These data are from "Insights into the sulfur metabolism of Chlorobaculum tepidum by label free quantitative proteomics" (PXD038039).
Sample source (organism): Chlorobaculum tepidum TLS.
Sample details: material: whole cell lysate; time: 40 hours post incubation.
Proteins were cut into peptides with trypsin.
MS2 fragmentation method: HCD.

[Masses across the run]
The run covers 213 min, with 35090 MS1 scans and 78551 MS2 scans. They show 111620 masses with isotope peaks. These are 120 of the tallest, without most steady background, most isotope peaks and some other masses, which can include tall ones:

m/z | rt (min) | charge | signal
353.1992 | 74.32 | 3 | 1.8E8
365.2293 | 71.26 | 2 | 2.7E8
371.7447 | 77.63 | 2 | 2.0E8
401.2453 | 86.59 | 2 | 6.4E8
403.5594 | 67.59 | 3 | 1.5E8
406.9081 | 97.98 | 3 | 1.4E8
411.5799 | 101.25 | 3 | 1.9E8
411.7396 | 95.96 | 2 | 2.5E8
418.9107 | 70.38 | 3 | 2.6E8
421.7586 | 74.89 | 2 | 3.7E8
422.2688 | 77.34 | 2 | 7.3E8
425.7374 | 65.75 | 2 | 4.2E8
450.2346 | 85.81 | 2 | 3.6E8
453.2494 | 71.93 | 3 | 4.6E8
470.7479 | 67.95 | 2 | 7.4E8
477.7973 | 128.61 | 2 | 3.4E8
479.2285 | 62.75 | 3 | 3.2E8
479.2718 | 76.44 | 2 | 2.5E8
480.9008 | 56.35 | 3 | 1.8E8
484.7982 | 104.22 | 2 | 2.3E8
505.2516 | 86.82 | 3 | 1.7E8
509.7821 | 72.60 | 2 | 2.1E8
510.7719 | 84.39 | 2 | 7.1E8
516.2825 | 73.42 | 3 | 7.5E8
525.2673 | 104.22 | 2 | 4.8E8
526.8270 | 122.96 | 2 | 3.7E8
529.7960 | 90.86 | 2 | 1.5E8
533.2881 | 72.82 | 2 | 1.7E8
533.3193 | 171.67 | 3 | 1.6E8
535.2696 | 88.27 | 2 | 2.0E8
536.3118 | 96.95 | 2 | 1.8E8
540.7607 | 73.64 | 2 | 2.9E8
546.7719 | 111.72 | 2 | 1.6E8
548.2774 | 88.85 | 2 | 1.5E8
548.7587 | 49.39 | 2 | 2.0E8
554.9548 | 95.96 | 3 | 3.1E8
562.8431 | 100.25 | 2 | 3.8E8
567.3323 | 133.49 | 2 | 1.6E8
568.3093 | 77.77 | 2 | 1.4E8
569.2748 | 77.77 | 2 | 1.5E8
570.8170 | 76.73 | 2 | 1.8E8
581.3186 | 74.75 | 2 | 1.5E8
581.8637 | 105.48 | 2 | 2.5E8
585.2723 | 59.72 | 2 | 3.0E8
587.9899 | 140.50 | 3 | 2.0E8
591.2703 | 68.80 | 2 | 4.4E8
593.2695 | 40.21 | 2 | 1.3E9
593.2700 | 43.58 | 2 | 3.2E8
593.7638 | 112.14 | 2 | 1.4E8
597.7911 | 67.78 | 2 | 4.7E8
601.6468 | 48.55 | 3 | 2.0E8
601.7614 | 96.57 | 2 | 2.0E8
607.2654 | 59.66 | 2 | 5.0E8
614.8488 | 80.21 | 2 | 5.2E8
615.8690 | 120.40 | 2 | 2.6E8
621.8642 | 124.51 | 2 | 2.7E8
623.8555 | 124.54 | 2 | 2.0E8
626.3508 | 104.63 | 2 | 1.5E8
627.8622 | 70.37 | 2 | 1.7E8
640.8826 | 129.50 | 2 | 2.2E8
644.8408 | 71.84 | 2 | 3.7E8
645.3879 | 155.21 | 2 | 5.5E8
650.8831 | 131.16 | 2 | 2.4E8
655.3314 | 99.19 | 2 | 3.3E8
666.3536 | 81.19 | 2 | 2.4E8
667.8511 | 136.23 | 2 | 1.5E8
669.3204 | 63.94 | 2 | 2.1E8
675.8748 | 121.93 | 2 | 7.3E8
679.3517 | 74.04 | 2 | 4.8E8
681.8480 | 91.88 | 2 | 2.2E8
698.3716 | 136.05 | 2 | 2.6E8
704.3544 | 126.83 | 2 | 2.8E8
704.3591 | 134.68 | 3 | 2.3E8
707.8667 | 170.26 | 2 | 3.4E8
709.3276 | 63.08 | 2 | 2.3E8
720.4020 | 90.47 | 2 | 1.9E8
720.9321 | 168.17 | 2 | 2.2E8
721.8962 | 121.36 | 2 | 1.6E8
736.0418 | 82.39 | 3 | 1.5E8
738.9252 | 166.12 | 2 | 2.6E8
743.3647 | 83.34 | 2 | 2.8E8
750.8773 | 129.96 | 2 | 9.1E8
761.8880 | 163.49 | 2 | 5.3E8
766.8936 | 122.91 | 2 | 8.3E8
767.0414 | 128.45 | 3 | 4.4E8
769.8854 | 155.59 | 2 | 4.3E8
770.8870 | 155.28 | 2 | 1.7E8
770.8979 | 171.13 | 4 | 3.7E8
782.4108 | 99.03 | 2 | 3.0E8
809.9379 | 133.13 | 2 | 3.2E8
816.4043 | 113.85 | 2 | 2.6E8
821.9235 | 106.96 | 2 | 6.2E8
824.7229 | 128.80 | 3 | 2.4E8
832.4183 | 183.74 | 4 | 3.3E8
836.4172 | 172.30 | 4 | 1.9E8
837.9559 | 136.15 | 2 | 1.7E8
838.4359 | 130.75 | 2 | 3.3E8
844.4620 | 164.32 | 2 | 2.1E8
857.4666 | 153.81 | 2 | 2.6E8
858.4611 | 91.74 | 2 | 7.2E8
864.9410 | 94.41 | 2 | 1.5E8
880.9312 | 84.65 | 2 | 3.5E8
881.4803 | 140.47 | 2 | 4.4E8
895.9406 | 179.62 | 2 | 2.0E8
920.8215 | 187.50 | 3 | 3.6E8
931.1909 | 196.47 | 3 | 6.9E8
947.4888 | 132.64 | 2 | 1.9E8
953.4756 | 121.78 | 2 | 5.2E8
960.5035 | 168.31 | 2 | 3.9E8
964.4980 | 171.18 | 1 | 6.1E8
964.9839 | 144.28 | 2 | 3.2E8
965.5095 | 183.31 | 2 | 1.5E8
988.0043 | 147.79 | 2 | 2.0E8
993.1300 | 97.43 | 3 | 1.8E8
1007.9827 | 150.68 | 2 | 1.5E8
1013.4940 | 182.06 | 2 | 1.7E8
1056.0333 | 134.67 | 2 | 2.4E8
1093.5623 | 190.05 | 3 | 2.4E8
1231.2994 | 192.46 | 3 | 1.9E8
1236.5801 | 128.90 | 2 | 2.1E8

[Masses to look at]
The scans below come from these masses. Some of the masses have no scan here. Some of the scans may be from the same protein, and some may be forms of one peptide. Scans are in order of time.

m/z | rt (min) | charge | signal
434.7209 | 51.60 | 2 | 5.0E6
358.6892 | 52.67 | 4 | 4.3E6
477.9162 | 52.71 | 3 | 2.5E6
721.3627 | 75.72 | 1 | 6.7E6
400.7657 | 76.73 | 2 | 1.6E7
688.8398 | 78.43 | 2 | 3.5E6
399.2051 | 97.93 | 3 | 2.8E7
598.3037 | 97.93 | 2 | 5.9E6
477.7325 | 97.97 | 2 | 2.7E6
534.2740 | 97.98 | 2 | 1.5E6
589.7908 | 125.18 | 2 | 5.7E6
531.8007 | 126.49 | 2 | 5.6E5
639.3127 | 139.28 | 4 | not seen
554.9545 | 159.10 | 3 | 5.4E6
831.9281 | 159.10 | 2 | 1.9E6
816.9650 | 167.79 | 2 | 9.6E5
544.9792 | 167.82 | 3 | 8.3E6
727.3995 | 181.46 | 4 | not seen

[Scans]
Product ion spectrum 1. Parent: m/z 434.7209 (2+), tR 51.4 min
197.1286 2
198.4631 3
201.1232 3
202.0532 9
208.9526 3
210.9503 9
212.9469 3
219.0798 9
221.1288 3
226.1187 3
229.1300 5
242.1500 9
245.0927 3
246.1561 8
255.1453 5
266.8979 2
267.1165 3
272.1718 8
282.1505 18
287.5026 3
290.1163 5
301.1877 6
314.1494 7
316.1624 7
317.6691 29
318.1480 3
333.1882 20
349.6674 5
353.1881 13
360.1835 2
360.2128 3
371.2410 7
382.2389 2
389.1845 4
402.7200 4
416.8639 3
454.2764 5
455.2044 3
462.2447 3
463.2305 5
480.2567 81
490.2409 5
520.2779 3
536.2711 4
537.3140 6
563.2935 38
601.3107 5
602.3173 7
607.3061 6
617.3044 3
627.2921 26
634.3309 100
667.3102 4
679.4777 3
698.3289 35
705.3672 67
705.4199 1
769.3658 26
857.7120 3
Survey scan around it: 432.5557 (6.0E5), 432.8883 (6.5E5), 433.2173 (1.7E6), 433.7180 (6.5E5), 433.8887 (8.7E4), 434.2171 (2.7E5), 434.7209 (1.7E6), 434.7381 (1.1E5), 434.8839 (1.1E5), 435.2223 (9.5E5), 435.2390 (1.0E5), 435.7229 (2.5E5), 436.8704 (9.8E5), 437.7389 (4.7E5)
Putative peptide: VAAM[Oxidation]FSAR
Assignment confidence: almost certain
Peaks accounted for: y2-NH3 229.1300 | b3 242.1500 | y2 246.1561 | y5-CH4SO^2 282.1505 | AAM[Oxidation] internal 290.1163 | y5^2 314.1494 | y3-NH3 316.1624 | y6-CH4SO^2 317.6691 | y3 333.1882 | y6^2 349.6674 | b4 389.1845 | precursor-CH4SO^2 402.7200 | y4-H2O 462.2447 | y4-NH3 463.2305 | y4 480.2567 | y5-CH4SO 563.2935 | y5 627.2921 | y6-CH4SO 634.3309 | y6 698.3289 | y7-CH4SO 705.3672 | y7 769.3658

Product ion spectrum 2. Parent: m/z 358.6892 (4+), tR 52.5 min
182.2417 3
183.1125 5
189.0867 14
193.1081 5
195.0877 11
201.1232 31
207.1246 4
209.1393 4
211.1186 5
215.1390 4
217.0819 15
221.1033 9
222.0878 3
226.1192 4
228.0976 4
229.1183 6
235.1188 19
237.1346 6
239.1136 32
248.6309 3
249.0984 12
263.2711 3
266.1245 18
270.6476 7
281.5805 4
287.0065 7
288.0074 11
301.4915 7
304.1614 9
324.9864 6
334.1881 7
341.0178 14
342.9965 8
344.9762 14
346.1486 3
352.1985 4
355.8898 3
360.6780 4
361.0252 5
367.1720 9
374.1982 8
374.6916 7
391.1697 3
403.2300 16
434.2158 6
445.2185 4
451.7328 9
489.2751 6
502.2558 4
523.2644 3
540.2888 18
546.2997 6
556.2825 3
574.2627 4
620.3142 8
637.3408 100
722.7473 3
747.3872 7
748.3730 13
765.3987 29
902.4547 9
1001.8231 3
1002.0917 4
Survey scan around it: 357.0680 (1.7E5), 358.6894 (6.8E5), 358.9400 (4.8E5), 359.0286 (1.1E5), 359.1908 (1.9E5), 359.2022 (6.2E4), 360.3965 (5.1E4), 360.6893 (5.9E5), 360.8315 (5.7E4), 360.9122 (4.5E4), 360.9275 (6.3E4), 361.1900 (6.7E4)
Putative peptide: VTDLTHQPHVER
Assignment confidence: almost certain
Peaks accounted for: b2-H2O 183.1125 | TD-CO internal 189.0867 | b2 201.1232 | PH-CO internal 207.1246 | HV-CO internal 209.1393 | TH-CO internal 211.1186 | LT internal 215.1390 | TD internal 217.0819 | TH-H2O internal 221.1033 | QP internal 226.1192 | DL internal 229.1183 | PH internal 235.1188 | HV internal 237.1346 | TH internal 239.1136 | HQ internal 266.1245 | y4^2 270.6476 | y7^3 301.4915 | y2 304.1614 | PHV internal 334.1881 | LTH internal 352.1985 | THQ internal 367.1720 | y6-H2O^2 374.1982 | y6-NH3^2 374.6916 | y3 403.2300 | y7^2 451.7328 | y8^2 502.2558 | y4-NH3 523.2644 | y4 540.2888 | b10-NH3^2 556.2825 | y5-NH3 620.3142 | y5 637.3408 | y6-H2O 747.3872 | y6-NH3 748.3730 | y6 765.3987 | y7 902.4547

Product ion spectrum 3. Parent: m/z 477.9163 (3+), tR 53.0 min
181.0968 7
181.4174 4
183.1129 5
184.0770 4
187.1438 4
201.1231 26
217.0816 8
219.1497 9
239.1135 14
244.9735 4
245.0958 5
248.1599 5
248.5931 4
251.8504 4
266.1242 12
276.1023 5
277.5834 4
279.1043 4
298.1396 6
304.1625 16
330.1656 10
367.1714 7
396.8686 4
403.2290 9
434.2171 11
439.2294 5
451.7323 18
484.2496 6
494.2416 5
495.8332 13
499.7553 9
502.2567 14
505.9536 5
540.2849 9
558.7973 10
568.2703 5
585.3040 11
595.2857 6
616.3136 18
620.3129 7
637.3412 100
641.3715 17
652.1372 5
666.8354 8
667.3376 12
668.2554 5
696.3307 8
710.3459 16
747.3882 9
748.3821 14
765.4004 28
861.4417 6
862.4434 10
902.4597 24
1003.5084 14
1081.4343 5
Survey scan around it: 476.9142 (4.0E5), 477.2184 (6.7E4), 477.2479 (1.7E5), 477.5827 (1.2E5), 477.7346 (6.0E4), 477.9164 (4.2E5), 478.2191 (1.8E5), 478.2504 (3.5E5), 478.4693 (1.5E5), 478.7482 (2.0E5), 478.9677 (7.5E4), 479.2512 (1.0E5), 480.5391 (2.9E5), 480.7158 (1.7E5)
The same neutral mass as scan 2, in a different charge state. Recurring here: that scan's y2, y3, y4, y5, y6, y7, y7^2 and y8^2.
Putative peptide: VTDLTHQPHVER
Assignment confidence: almost certain
Peaks accounted for: b2-H2O 183.1129 | b2 201.1231 | TD internal 217.0816 | TH internal 239.1135 | HQ internal 266.1242 | b3-H2O 298.1396 | y2 304.1625 | TDL internal 330.1656 | THQ internal 367.1714 | y3 403.2290 | y7^2 451.7323 | y8^2 502.2567 | y4 540.2849 | y9^2 558.7973 | y10^2 616.3136 | y5-NH3 620.3129 | y5 637.3412 | y11^2 666.8354 | b6 667.3376 | y6-H2O 747.3882 | y6 765.4004 | y7 902.4597 | y8 1003.5084

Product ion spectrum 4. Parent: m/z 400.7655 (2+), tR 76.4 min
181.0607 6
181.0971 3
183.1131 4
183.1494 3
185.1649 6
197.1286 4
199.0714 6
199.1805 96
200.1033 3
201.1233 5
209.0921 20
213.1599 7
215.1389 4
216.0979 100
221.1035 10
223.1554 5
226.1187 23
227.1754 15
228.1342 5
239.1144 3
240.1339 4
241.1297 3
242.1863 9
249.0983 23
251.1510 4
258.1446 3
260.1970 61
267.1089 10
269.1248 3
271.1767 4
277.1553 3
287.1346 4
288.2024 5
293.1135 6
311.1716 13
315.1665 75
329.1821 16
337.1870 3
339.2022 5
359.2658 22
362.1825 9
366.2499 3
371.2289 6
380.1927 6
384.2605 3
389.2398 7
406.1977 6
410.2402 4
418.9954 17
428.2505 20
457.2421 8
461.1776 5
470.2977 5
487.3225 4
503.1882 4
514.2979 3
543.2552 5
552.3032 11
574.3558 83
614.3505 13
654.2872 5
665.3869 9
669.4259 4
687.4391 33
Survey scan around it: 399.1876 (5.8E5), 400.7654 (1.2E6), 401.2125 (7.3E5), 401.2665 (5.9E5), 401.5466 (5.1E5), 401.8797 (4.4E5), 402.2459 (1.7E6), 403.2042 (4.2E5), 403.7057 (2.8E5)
Putative peptide: IISQVLK
Assignment confidence: more likely than not
Competing matches: LLSQVLK (less likely)
The sequence fits with Ile and with Leu.
Peaks accounted for, taking the likeliest candidate: a2 199.1805 | b2 227.1754 | y2-H2O 242.1863 | y2 260.1970 | ISQ-H2O internal 311.1716 | SQV internal 315.1665 | ISQ internal 329.1821 | y3 359.2658 | ISQV internal 428.2505 | y4-NH3 470.2977 | y4 487.3225 | y5 574.3558 | y6-H2O 669.4259 | y6 687.4391

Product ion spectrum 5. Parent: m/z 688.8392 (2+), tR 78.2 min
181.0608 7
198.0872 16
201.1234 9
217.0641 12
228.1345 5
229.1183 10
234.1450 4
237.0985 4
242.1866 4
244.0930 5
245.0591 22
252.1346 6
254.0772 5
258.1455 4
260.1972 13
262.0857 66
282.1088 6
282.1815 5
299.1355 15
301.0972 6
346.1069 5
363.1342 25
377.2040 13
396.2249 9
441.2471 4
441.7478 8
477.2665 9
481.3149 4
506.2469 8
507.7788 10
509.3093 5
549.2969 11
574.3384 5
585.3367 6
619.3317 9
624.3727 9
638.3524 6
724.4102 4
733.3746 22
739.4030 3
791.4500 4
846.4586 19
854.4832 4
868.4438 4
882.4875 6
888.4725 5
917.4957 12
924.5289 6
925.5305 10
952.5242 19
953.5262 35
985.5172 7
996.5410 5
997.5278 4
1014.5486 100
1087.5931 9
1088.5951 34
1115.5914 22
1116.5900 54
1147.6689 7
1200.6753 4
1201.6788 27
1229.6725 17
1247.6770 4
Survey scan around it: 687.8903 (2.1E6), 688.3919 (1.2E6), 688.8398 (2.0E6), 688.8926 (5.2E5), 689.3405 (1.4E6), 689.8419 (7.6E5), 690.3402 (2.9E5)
Putative peptide: M[Oxidation]NTPAINLETEK
Assignment confidence: almost certain
Peaks accounted for: b2-CH4SO 198.0872 | IN internal 228.1345 | b2-NH3 245.0591 | y2-H2O 258.1455 | b2 262.0857 | PAI internal 282.1815 | b3-CH4SO 299.1355 | b3-NH3 346.1069 | b3 363.1342 | y3 377.2040 | PAIN internal 396.2249 | y4 506.2469 | y9^2 507.7788 | PAINL internal 509.3093 | y10-H2O^2 549.2969 | y5 619.3317 | PAINLE internal 638.3524 | y6 733.3746 | y7 846.4586 | y8 917.4957 | y9-H2O 996.5410 | y9-NH3 997.5278 | y9 1014.5486 | y10 1115.5914

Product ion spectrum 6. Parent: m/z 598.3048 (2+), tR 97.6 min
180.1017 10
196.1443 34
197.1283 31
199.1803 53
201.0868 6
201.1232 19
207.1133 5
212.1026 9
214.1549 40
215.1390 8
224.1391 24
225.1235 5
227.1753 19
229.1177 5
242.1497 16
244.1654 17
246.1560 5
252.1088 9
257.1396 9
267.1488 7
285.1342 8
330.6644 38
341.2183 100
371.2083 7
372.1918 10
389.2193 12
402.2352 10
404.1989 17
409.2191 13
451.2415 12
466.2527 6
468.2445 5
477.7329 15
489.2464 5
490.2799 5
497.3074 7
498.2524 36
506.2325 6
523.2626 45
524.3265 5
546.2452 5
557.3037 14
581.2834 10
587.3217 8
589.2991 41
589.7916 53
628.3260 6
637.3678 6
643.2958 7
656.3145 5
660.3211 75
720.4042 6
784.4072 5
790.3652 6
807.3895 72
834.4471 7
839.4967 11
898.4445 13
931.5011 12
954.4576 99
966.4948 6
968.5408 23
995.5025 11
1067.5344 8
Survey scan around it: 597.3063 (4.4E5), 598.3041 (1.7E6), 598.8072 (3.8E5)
Putative peptide: QLFFHNYAR
Assignment confidence: almost certain
Peaks accounted for: a2 214.1549 | b2-H2O 224.1391 | b2-NH3 225.1235 | b2 242.1497 | y2 246.1560 | HN internal 252.1088 | FH-CO internal 257.1396 | FH internal 285.1342 | y5^2 330.6644 | b3-H2O 371.2083 | b3-NH3 372.1918 | b3 389.2193 | y6^2 404.1989 | y3 409.2191 | y7^2 477.7329 | y4-NH3 506.2325 | y4 523.2626 | FFHN internal 546.2452 | precursor-H2O^2 589.2991 | precursor-NH3^2 589.7916 | y5-NH3 643.2958 | b5-NH3 656.3145 | y5 660.3211 | y6-NH3 790.3652 | y6 807.3895 | y7 954.4576 | y8 1067.5344
Another precursor seems to contribute: ILEGSVVGVPPK, charge 2, m/z 597.86; its peaks: b2 227.1753 | y2 244.1654 | y3 341.2183 | y5 497.3074 | y9 839.4967 | y10 968.5408

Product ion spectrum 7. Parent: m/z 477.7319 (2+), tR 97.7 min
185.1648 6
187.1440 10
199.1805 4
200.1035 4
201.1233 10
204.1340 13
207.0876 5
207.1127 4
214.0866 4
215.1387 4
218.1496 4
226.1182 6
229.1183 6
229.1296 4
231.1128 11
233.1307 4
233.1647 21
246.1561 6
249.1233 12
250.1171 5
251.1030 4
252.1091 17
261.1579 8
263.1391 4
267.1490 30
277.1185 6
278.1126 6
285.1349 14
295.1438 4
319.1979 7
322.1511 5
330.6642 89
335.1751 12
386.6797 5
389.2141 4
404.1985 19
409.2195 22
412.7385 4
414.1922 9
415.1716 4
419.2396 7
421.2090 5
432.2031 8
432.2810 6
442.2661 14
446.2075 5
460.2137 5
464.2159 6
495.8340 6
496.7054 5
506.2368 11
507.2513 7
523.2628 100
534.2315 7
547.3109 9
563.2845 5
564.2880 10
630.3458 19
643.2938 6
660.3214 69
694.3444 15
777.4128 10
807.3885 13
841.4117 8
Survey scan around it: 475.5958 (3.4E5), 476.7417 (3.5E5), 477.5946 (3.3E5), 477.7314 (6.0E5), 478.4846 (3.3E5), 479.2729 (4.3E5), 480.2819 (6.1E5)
Against scan 6, this peptide measures about 241.15 Da lighter. Shared peaks include that scan's y2, y3, y4, y5, y5^2, y6 and y6^2.
Putative peptide: FFHNYAR
Assignment confidence: almost certain
Peaks accounted for: y2-NH3 229.1296 | y2 246.1561 | NY-CO internal 250.1171 | HN internal 252.1091 | a2 267.1490 | NY internal 278.1126 | FH internal 285.1349 | b2 295.1438 | y5-NH3^2 322.1511 | y5^2 330.6642 | y6^2 404.1985 | y3 409.2195 | b3-H2O 414.1922 | HNY internal 415.1716 | b3 432.2031 | y4-NH3 506.2368 | y4 523.2628 | y5-NH3 643.2938 | y5 660.3214 | y6 807.3885

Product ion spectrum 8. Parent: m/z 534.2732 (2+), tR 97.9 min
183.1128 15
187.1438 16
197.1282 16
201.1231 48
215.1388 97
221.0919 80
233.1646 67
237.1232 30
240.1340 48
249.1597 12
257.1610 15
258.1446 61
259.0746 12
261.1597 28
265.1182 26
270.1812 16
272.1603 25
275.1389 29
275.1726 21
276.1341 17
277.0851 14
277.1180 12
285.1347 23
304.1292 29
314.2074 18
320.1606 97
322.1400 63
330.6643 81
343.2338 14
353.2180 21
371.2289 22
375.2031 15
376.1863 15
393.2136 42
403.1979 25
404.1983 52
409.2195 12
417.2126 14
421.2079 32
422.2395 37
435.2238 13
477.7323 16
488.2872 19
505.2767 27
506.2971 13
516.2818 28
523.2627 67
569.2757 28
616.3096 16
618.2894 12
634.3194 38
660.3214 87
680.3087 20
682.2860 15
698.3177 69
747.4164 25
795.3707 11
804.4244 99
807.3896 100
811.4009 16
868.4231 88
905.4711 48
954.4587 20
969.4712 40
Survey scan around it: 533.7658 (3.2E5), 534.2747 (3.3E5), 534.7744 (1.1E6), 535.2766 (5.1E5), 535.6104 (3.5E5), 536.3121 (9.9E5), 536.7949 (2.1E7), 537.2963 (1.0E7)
Compared with scan 7, the neutral mass is about 113.08 Da heavier. The two peak together, so the shorter may have broken off the longer in the ion source. The peaks in common include scan 7's y3, y4, y5, y5^2, y6 and y6^2.
Putative peptide: LFFHNYAR
Assignment confidence: almost certain
Peaks accounted for: a2 233.1646 | b2 261.1597 | y5^2 330.6643 | y6^2 404.1983 | y3 409.2195 | y7^2 477.7323 | y4 523.2627 | y5 660.3214 | y6 807.3896 | y7 954.4587

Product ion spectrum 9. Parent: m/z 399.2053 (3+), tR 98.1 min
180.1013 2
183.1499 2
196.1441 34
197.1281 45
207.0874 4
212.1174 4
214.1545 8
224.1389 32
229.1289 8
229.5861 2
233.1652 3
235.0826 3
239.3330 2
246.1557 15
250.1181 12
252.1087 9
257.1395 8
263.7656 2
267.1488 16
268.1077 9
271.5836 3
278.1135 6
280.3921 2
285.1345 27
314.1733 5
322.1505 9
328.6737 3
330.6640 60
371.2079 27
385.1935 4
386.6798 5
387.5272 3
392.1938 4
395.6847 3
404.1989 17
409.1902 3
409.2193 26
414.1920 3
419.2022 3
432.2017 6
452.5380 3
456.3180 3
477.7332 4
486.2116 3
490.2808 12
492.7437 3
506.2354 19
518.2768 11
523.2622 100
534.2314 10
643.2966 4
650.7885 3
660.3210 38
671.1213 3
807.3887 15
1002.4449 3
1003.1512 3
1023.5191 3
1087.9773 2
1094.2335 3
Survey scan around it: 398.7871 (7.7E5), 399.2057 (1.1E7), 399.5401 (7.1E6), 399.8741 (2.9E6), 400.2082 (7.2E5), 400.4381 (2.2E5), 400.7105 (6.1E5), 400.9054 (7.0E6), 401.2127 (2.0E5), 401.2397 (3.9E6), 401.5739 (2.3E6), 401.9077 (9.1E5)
Same neutral mass as scan 6, at another charge. Shared peaks include scan 6's y2, y3, y4, y5, y5^2, y6, y6^2 and y7^2.
Putative peptide: QLFFHNYAR
Assignment confidence: almost certain
Peaks accounted for: a2 214.1545 | b2-H2O 224.1389 | y2-NH3 229.1289 | y2 246.1557 | NY-CO internal 250.1181 | HN internal 252.1087 | FH-CO internal 257.1395 | NY internal 278.1135 | FH internal 285.1345 | y5-NH3^2 322.1505 | y5^2 330.6640 | b3-H2O 371.2079 | b6-H2O^2 385.1935 | y3-NH3 392.1938 | y6-NH3^2 395.6847 | y6^2 404.1989 | y3 409.2193 | FFH internal 432.2017 | y7^2 477.7332 | HNYA internal 486.2116 | y4-NH3 506.2354 | b4-H2O 518.2768 | y4 523.2622 | y5-NH3 643.2966 | y5 660.3210 | y6 807.3887

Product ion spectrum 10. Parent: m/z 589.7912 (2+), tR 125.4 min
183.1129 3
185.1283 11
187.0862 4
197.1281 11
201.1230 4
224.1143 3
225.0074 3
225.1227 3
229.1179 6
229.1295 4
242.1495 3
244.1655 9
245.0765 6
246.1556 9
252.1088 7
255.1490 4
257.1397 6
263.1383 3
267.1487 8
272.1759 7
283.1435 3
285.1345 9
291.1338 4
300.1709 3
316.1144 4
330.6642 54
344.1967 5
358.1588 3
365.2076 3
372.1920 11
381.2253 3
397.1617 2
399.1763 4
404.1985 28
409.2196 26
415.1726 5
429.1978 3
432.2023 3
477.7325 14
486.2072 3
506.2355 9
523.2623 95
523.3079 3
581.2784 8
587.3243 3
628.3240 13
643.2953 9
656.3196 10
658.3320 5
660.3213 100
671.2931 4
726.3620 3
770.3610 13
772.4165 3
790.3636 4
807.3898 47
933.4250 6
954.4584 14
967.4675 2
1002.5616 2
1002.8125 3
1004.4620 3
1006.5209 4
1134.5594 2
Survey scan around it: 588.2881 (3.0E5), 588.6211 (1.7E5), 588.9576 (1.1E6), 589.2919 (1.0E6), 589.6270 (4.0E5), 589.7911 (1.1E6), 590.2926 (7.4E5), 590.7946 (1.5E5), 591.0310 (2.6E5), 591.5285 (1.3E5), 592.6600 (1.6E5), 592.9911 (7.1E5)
Against scan 9, the neutral mass is about 17.03 Da lighter. Shared peaks include that scan's y2, y3, y4, y5, y5^2, y6, y6^2 and y7^2.
Putative peptide: [Gln->pyro-Glu]-QLFFHNYAR
Assignment confidence: almost certain
Peaks accounted for: a2 197.1281 | HN-CO internal 224.1143 | b2 225.1227 | y2-NH3 229.1295 | y2 246.1556 | HN internal 252.1088 | FH-CO internal 257.1397 | FH internal 285.1345 | y5^2 330.6642 | a3 344.1967 | b3 372.1920 | FHN internal 399.1763 | y6^2 404.1985 | y3 409.2196 | HNY internal 415.1726 | FFH internal 432.2023 | y7^2 477.7325 | HNYA internal 486.2072 | y4-NH3 506.2355 | y4 523.2623 | precursor-NH3^2 581.2784 | a5 628.3240 | y5-NH3 643.2953 | b5 656.3196 | y5 660.3213 | b6 770.3610 | y6-NH3 790.3636 | y6 807.3898 | b7 933.4250 | y7 954.4584 | b8 1004.4620

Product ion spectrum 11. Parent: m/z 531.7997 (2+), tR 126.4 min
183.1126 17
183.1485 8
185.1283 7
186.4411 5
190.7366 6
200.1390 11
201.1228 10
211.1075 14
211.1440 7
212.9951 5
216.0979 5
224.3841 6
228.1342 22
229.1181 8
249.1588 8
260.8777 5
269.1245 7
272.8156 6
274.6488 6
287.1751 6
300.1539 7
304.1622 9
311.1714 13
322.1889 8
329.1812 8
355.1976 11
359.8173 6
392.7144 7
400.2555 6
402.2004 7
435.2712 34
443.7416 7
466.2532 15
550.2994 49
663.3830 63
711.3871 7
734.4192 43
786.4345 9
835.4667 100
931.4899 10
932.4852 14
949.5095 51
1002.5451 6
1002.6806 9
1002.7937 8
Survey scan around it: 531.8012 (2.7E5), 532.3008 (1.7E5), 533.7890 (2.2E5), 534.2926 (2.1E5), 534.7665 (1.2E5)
Putative peptide: INTAIDLFR
Assignment confidence: almost certain
Peaks accounted for: AI internal 185.1283 | a2 200.1390 | ID-CO internal 201.1228 | b2-NH3 211.1075 | NT internal 216.0979 | b2 228.1342 | ID internal 229.1181 | AID internal 300.1539 | b3-H2O 311.1714 | y2 322.1889 | b3 329.1812 | y3 435.2712 | y8-H2O^2 466.2532 | y4 550.2994 | y5 663.3830 | y6 734.4192 | y7 835.4667 | y8-NH3 932.4852 | y8 949.5095

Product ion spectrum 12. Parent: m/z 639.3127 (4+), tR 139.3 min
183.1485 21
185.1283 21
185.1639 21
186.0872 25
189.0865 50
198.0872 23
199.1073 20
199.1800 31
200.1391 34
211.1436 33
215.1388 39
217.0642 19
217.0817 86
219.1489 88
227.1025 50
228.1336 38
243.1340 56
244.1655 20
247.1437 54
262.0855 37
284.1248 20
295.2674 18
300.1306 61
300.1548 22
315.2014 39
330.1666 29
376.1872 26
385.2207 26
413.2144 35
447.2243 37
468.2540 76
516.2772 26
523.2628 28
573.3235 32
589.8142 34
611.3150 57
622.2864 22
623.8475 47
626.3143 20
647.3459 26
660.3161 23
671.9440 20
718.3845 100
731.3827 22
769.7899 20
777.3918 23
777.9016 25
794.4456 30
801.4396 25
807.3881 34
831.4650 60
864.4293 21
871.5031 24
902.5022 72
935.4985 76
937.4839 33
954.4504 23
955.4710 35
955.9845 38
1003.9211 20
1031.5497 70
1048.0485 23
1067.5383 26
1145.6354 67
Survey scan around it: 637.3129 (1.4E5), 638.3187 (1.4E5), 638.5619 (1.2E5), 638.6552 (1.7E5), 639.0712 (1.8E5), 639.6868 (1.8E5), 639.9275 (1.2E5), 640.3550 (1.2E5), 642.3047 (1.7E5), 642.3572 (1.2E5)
Compared with scan 6, this peptide measures about 1358.63 Da heavier. The peaks in common include scan 6's y4, y5, y6, y7 and y8.
Putative peptide: M[Oxidation]NTPAIN[Deamidated]LETEKQLFFHNYAR
Assignment confidence: more likely than not
Competing matches: M[Oxidation]NTPAINLETEKQ[Deamidated]LFFHNYAR (less likely); M[Oxidation]N[Deamidated]TPAINLETEKQLFFHNYAR (less likely)
The doubt is over which residue is modified.
Peaks accounted for, taking the likeliest candidate: b2-CH4SO 198.0872 | b2 262.0855 | y4 523.2628 | y5 660.3161 | y18^3 731.3827 | y12^2 777.3918 | y6 807.3881 | y7 954.4504 | y15^2 955.9845 | y17^2 1048.0485 | y8 1067.5383

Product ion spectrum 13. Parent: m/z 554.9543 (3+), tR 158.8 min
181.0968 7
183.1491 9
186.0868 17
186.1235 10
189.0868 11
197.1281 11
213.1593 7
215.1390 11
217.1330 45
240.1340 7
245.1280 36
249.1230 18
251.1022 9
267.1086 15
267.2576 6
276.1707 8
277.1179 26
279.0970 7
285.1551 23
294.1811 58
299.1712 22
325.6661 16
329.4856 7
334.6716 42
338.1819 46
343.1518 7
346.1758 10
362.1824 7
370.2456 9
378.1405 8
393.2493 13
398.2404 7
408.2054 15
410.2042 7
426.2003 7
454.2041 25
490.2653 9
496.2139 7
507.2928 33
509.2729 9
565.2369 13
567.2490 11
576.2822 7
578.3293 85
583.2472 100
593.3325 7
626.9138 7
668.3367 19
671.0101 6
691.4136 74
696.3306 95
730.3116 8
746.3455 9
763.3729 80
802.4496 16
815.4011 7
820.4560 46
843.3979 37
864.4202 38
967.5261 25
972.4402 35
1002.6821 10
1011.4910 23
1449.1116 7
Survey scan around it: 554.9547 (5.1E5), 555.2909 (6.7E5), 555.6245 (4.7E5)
Putative peptide: STQHEIFELANVFK
Assignment confidence: almost certain
Peaks accounted for: AN internal 186.0868 | b2 189.0868 | y3^2 197.1281 | FE-CO internal 249.1230 | HE internal 267.1086 | y2-H2O 276.1707 | FE internal 277.1179 | ANV internal 285.1551 | y2 294.1811 | LAN internal 299.1712 | y3 393.2493 | LANV internal 398.2404 | b4 454.2041 | y4-NH3 490.2653 | TQHE internal 496.2139 | y4 507.2928 | b5-H2O 565.2369 | y5 578.3293 | b5 583.2472 | a6 668.3367 | y6 691.4136 | b6 696.3306 | y7-H2O 802.4496 | a7 815.4011 | y7 820.4560 | b7 843.3979 | y8 967.5261 | b8 972.4402

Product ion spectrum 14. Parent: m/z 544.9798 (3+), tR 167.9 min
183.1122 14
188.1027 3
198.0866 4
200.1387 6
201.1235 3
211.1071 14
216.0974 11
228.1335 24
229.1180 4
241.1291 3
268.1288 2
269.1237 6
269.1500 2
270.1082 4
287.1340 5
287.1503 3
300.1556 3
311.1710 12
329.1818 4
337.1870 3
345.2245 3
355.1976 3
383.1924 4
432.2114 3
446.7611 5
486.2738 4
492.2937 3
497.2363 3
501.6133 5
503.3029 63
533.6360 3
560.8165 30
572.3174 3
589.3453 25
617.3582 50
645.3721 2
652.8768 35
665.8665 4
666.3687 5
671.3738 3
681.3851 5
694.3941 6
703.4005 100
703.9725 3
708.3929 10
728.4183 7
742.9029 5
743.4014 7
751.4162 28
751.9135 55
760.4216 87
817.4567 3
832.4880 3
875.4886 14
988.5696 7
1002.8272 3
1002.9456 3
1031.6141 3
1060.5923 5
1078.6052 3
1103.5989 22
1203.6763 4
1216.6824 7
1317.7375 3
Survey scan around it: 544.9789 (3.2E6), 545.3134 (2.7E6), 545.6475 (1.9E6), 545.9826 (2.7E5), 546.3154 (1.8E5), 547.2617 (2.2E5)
Putative peptide: INTAIDLFRPFGIR
Assignment confidence: almost certain
Peaks accounted for: NT-CO internal 188.1027 | NT-H2O internal 198.0866 | a2 200.1387 | ID-CO internal 201.1235 | b2-NH3 211.1071 | NT internal 216.0974 | b2 228.1335 | ID internal 229.1180 | NTA-H2O internal 269.1237 | NTA internal 287.1340 | AID internal 300.1556 | b3-H2O 311.1710 | b3 329.1818 | y3 345.2245 | b4-NH3 383.1924 | y7^2 446.7611 | y4 492.2937 | y8^2 503.3029 | y9^2 560.8165 | y5-NH3 572.3174 | y5 589.3453 | y10^2 617.3582 | y11^2 652.8768 | y12-H2O^2 694.3941 | y12^2 703.4005 | y6-NH3 728.4183 | y13-H2O^2 751.4162 | y13-NH3^2 751.9135 | y13^2 760.4216 | y7-NH3 875.4886 | y8-NH3 988.5696 | y9-NH3 1103.5989 | y10-NH3 1216.6824

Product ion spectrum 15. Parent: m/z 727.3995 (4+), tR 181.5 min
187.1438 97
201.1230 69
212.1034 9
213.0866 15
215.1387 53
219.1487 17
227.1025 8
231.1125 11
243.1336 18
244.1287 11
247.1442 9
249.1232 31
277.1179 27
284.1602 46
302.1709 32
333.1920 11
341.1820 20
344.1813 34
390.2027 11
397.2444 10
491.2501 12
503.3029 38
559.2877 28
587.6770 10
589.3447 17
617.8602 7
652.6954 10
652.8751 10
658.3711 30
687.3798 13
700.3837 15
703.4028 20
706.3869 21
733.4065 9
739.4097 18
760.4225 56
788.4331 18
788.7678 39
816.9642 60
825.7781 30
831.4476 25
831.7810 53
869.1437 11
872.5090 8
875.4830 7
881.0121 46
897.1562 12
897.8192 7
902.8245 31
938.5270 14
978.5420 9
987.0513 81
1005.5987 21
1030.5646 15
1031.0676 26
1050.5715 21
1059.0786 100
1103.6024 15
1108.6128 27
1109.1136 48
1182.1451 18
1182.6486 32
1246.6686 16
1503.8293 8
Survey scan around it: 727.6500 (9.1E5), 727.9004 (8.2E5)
Compared with scan 14, this peptide measures about 1273.65 Da heavier. Recurring here: that scan's y5, y8^2, y11^2, y12^2 and y13^2.
Putative peptide: SITIEFVGSPDKINTAIDLFRPFGIR
Assignment confidence: almost certain
Peaks accounted for: IT-CO internal 187.1438 | b2 201.1230 | PD internal 213.0866 | IT internal 215.1387 | FV-CO internal 219.1487 | IE internal 243.1336 | DK internal 244.1287 | FV internal 247.1442 | EF-CO internal 249.1232 | EF internal 277.1179 | b3-H2O 284.1602 | b3 302.1709 | PDK internal 341.1820 | TIE internal 344.1813 | IEF internal 390.2027 | b4-H2O 397.2444 | TIEF internal 491.2501 | y8^2 503.3029 | y15^3 587.6770 | y5 589.3447 | y11^2 652.8751 | y17^3 658.3711 | y18^3 687.3798 | y12^2 703.4028 | y19^3 706.3869 | y20^3 739.4097 | y13^2 760.4225 | y21^3 788.4331 | y21^3 iso1 788.7678 | y14^2 816.9642 | y22^3 831.4476 | y22^3 iso1 831.7810 | y23^3 869.1437 | y7-NH3 875.4830 | y15^2 881.0121 | y24^3 902.8245 | y16^2 938.5270 | y17-NH3^2 978.5420 | y17^2 987.0513 | y8 1005.5987 | y18^2 1030.5646 | y18^2 iso1 1031.0676 | y19-NH3^2 1050.5715 | y19^2 1059.0786 | y9-NH3 1103.6024 | y20^2 1108.6128 | y20^2 iso1 1109.1136 | y21^2 1182.1451 | y21^2 iso1 1182.6486 | y22^2 1246.6686

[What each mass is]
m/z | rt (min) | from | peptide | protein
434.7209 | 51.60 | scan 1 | VAAM[Oxidation]FSAR | ilvN
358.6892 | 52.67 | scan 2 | VTDLTHQPHVER | ilvN
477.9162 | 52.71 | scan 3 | VTDLTHQPHVER | ilvN
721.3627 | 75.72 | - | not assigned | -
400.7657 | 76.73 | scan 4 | IISQVLK (I or L uncertain) | ilvN
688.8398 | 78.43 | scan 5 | M[Oxidation]NTPAINLETEK | argD
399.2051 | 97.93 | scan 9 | QLFFHNYAR | argD
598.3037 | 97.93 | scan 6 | QLFFHNYAR | argD
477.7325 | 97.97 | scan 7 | FFHNYAR | argD
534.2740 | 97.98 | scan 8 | LFFHNYAR | argD
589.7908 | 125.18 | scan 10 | [Gln->pyro-Glu]-QLFFHNYAR | argD
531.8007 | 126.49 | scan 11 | INTAIDLFR | ilvN
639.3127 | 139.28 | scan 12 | M[Oxidation]NTPAIN[Deamidated]LETEKQLFFHNYAR (site uncertain) | argD
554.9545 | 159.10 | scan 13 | STQHEIFELANVFK | ilvN
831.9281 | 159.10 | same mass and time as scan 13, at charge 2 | STQHEIFELANVFK | ilvN
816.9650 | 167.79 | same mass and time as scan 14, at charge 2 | INTAIDLFRPFGIR | ilvN
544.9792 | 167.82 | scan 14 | INTAIDLFRPFGIR | ilvN
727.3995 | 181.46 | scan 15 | SITIEFVGSPDKINTAIDLFRPFGIR | ilvN

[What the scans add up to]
- Scans 1, 2, 3, 4, 11, 13, 14 and 15: 7 peptides of Acetolactate synthase small subunit (ilvN, Q8KER6). These scans cover residues 19-26, 56-62, 73-84, 96-109 and 119-144 of its 159 residues.
- Scans 5, 6, 7, 8, 9, 10 and 12: 5 peptides of Acetylornithine aminotransferase (argD, P59316). These scans cover residues 1-21 of its 400 residues.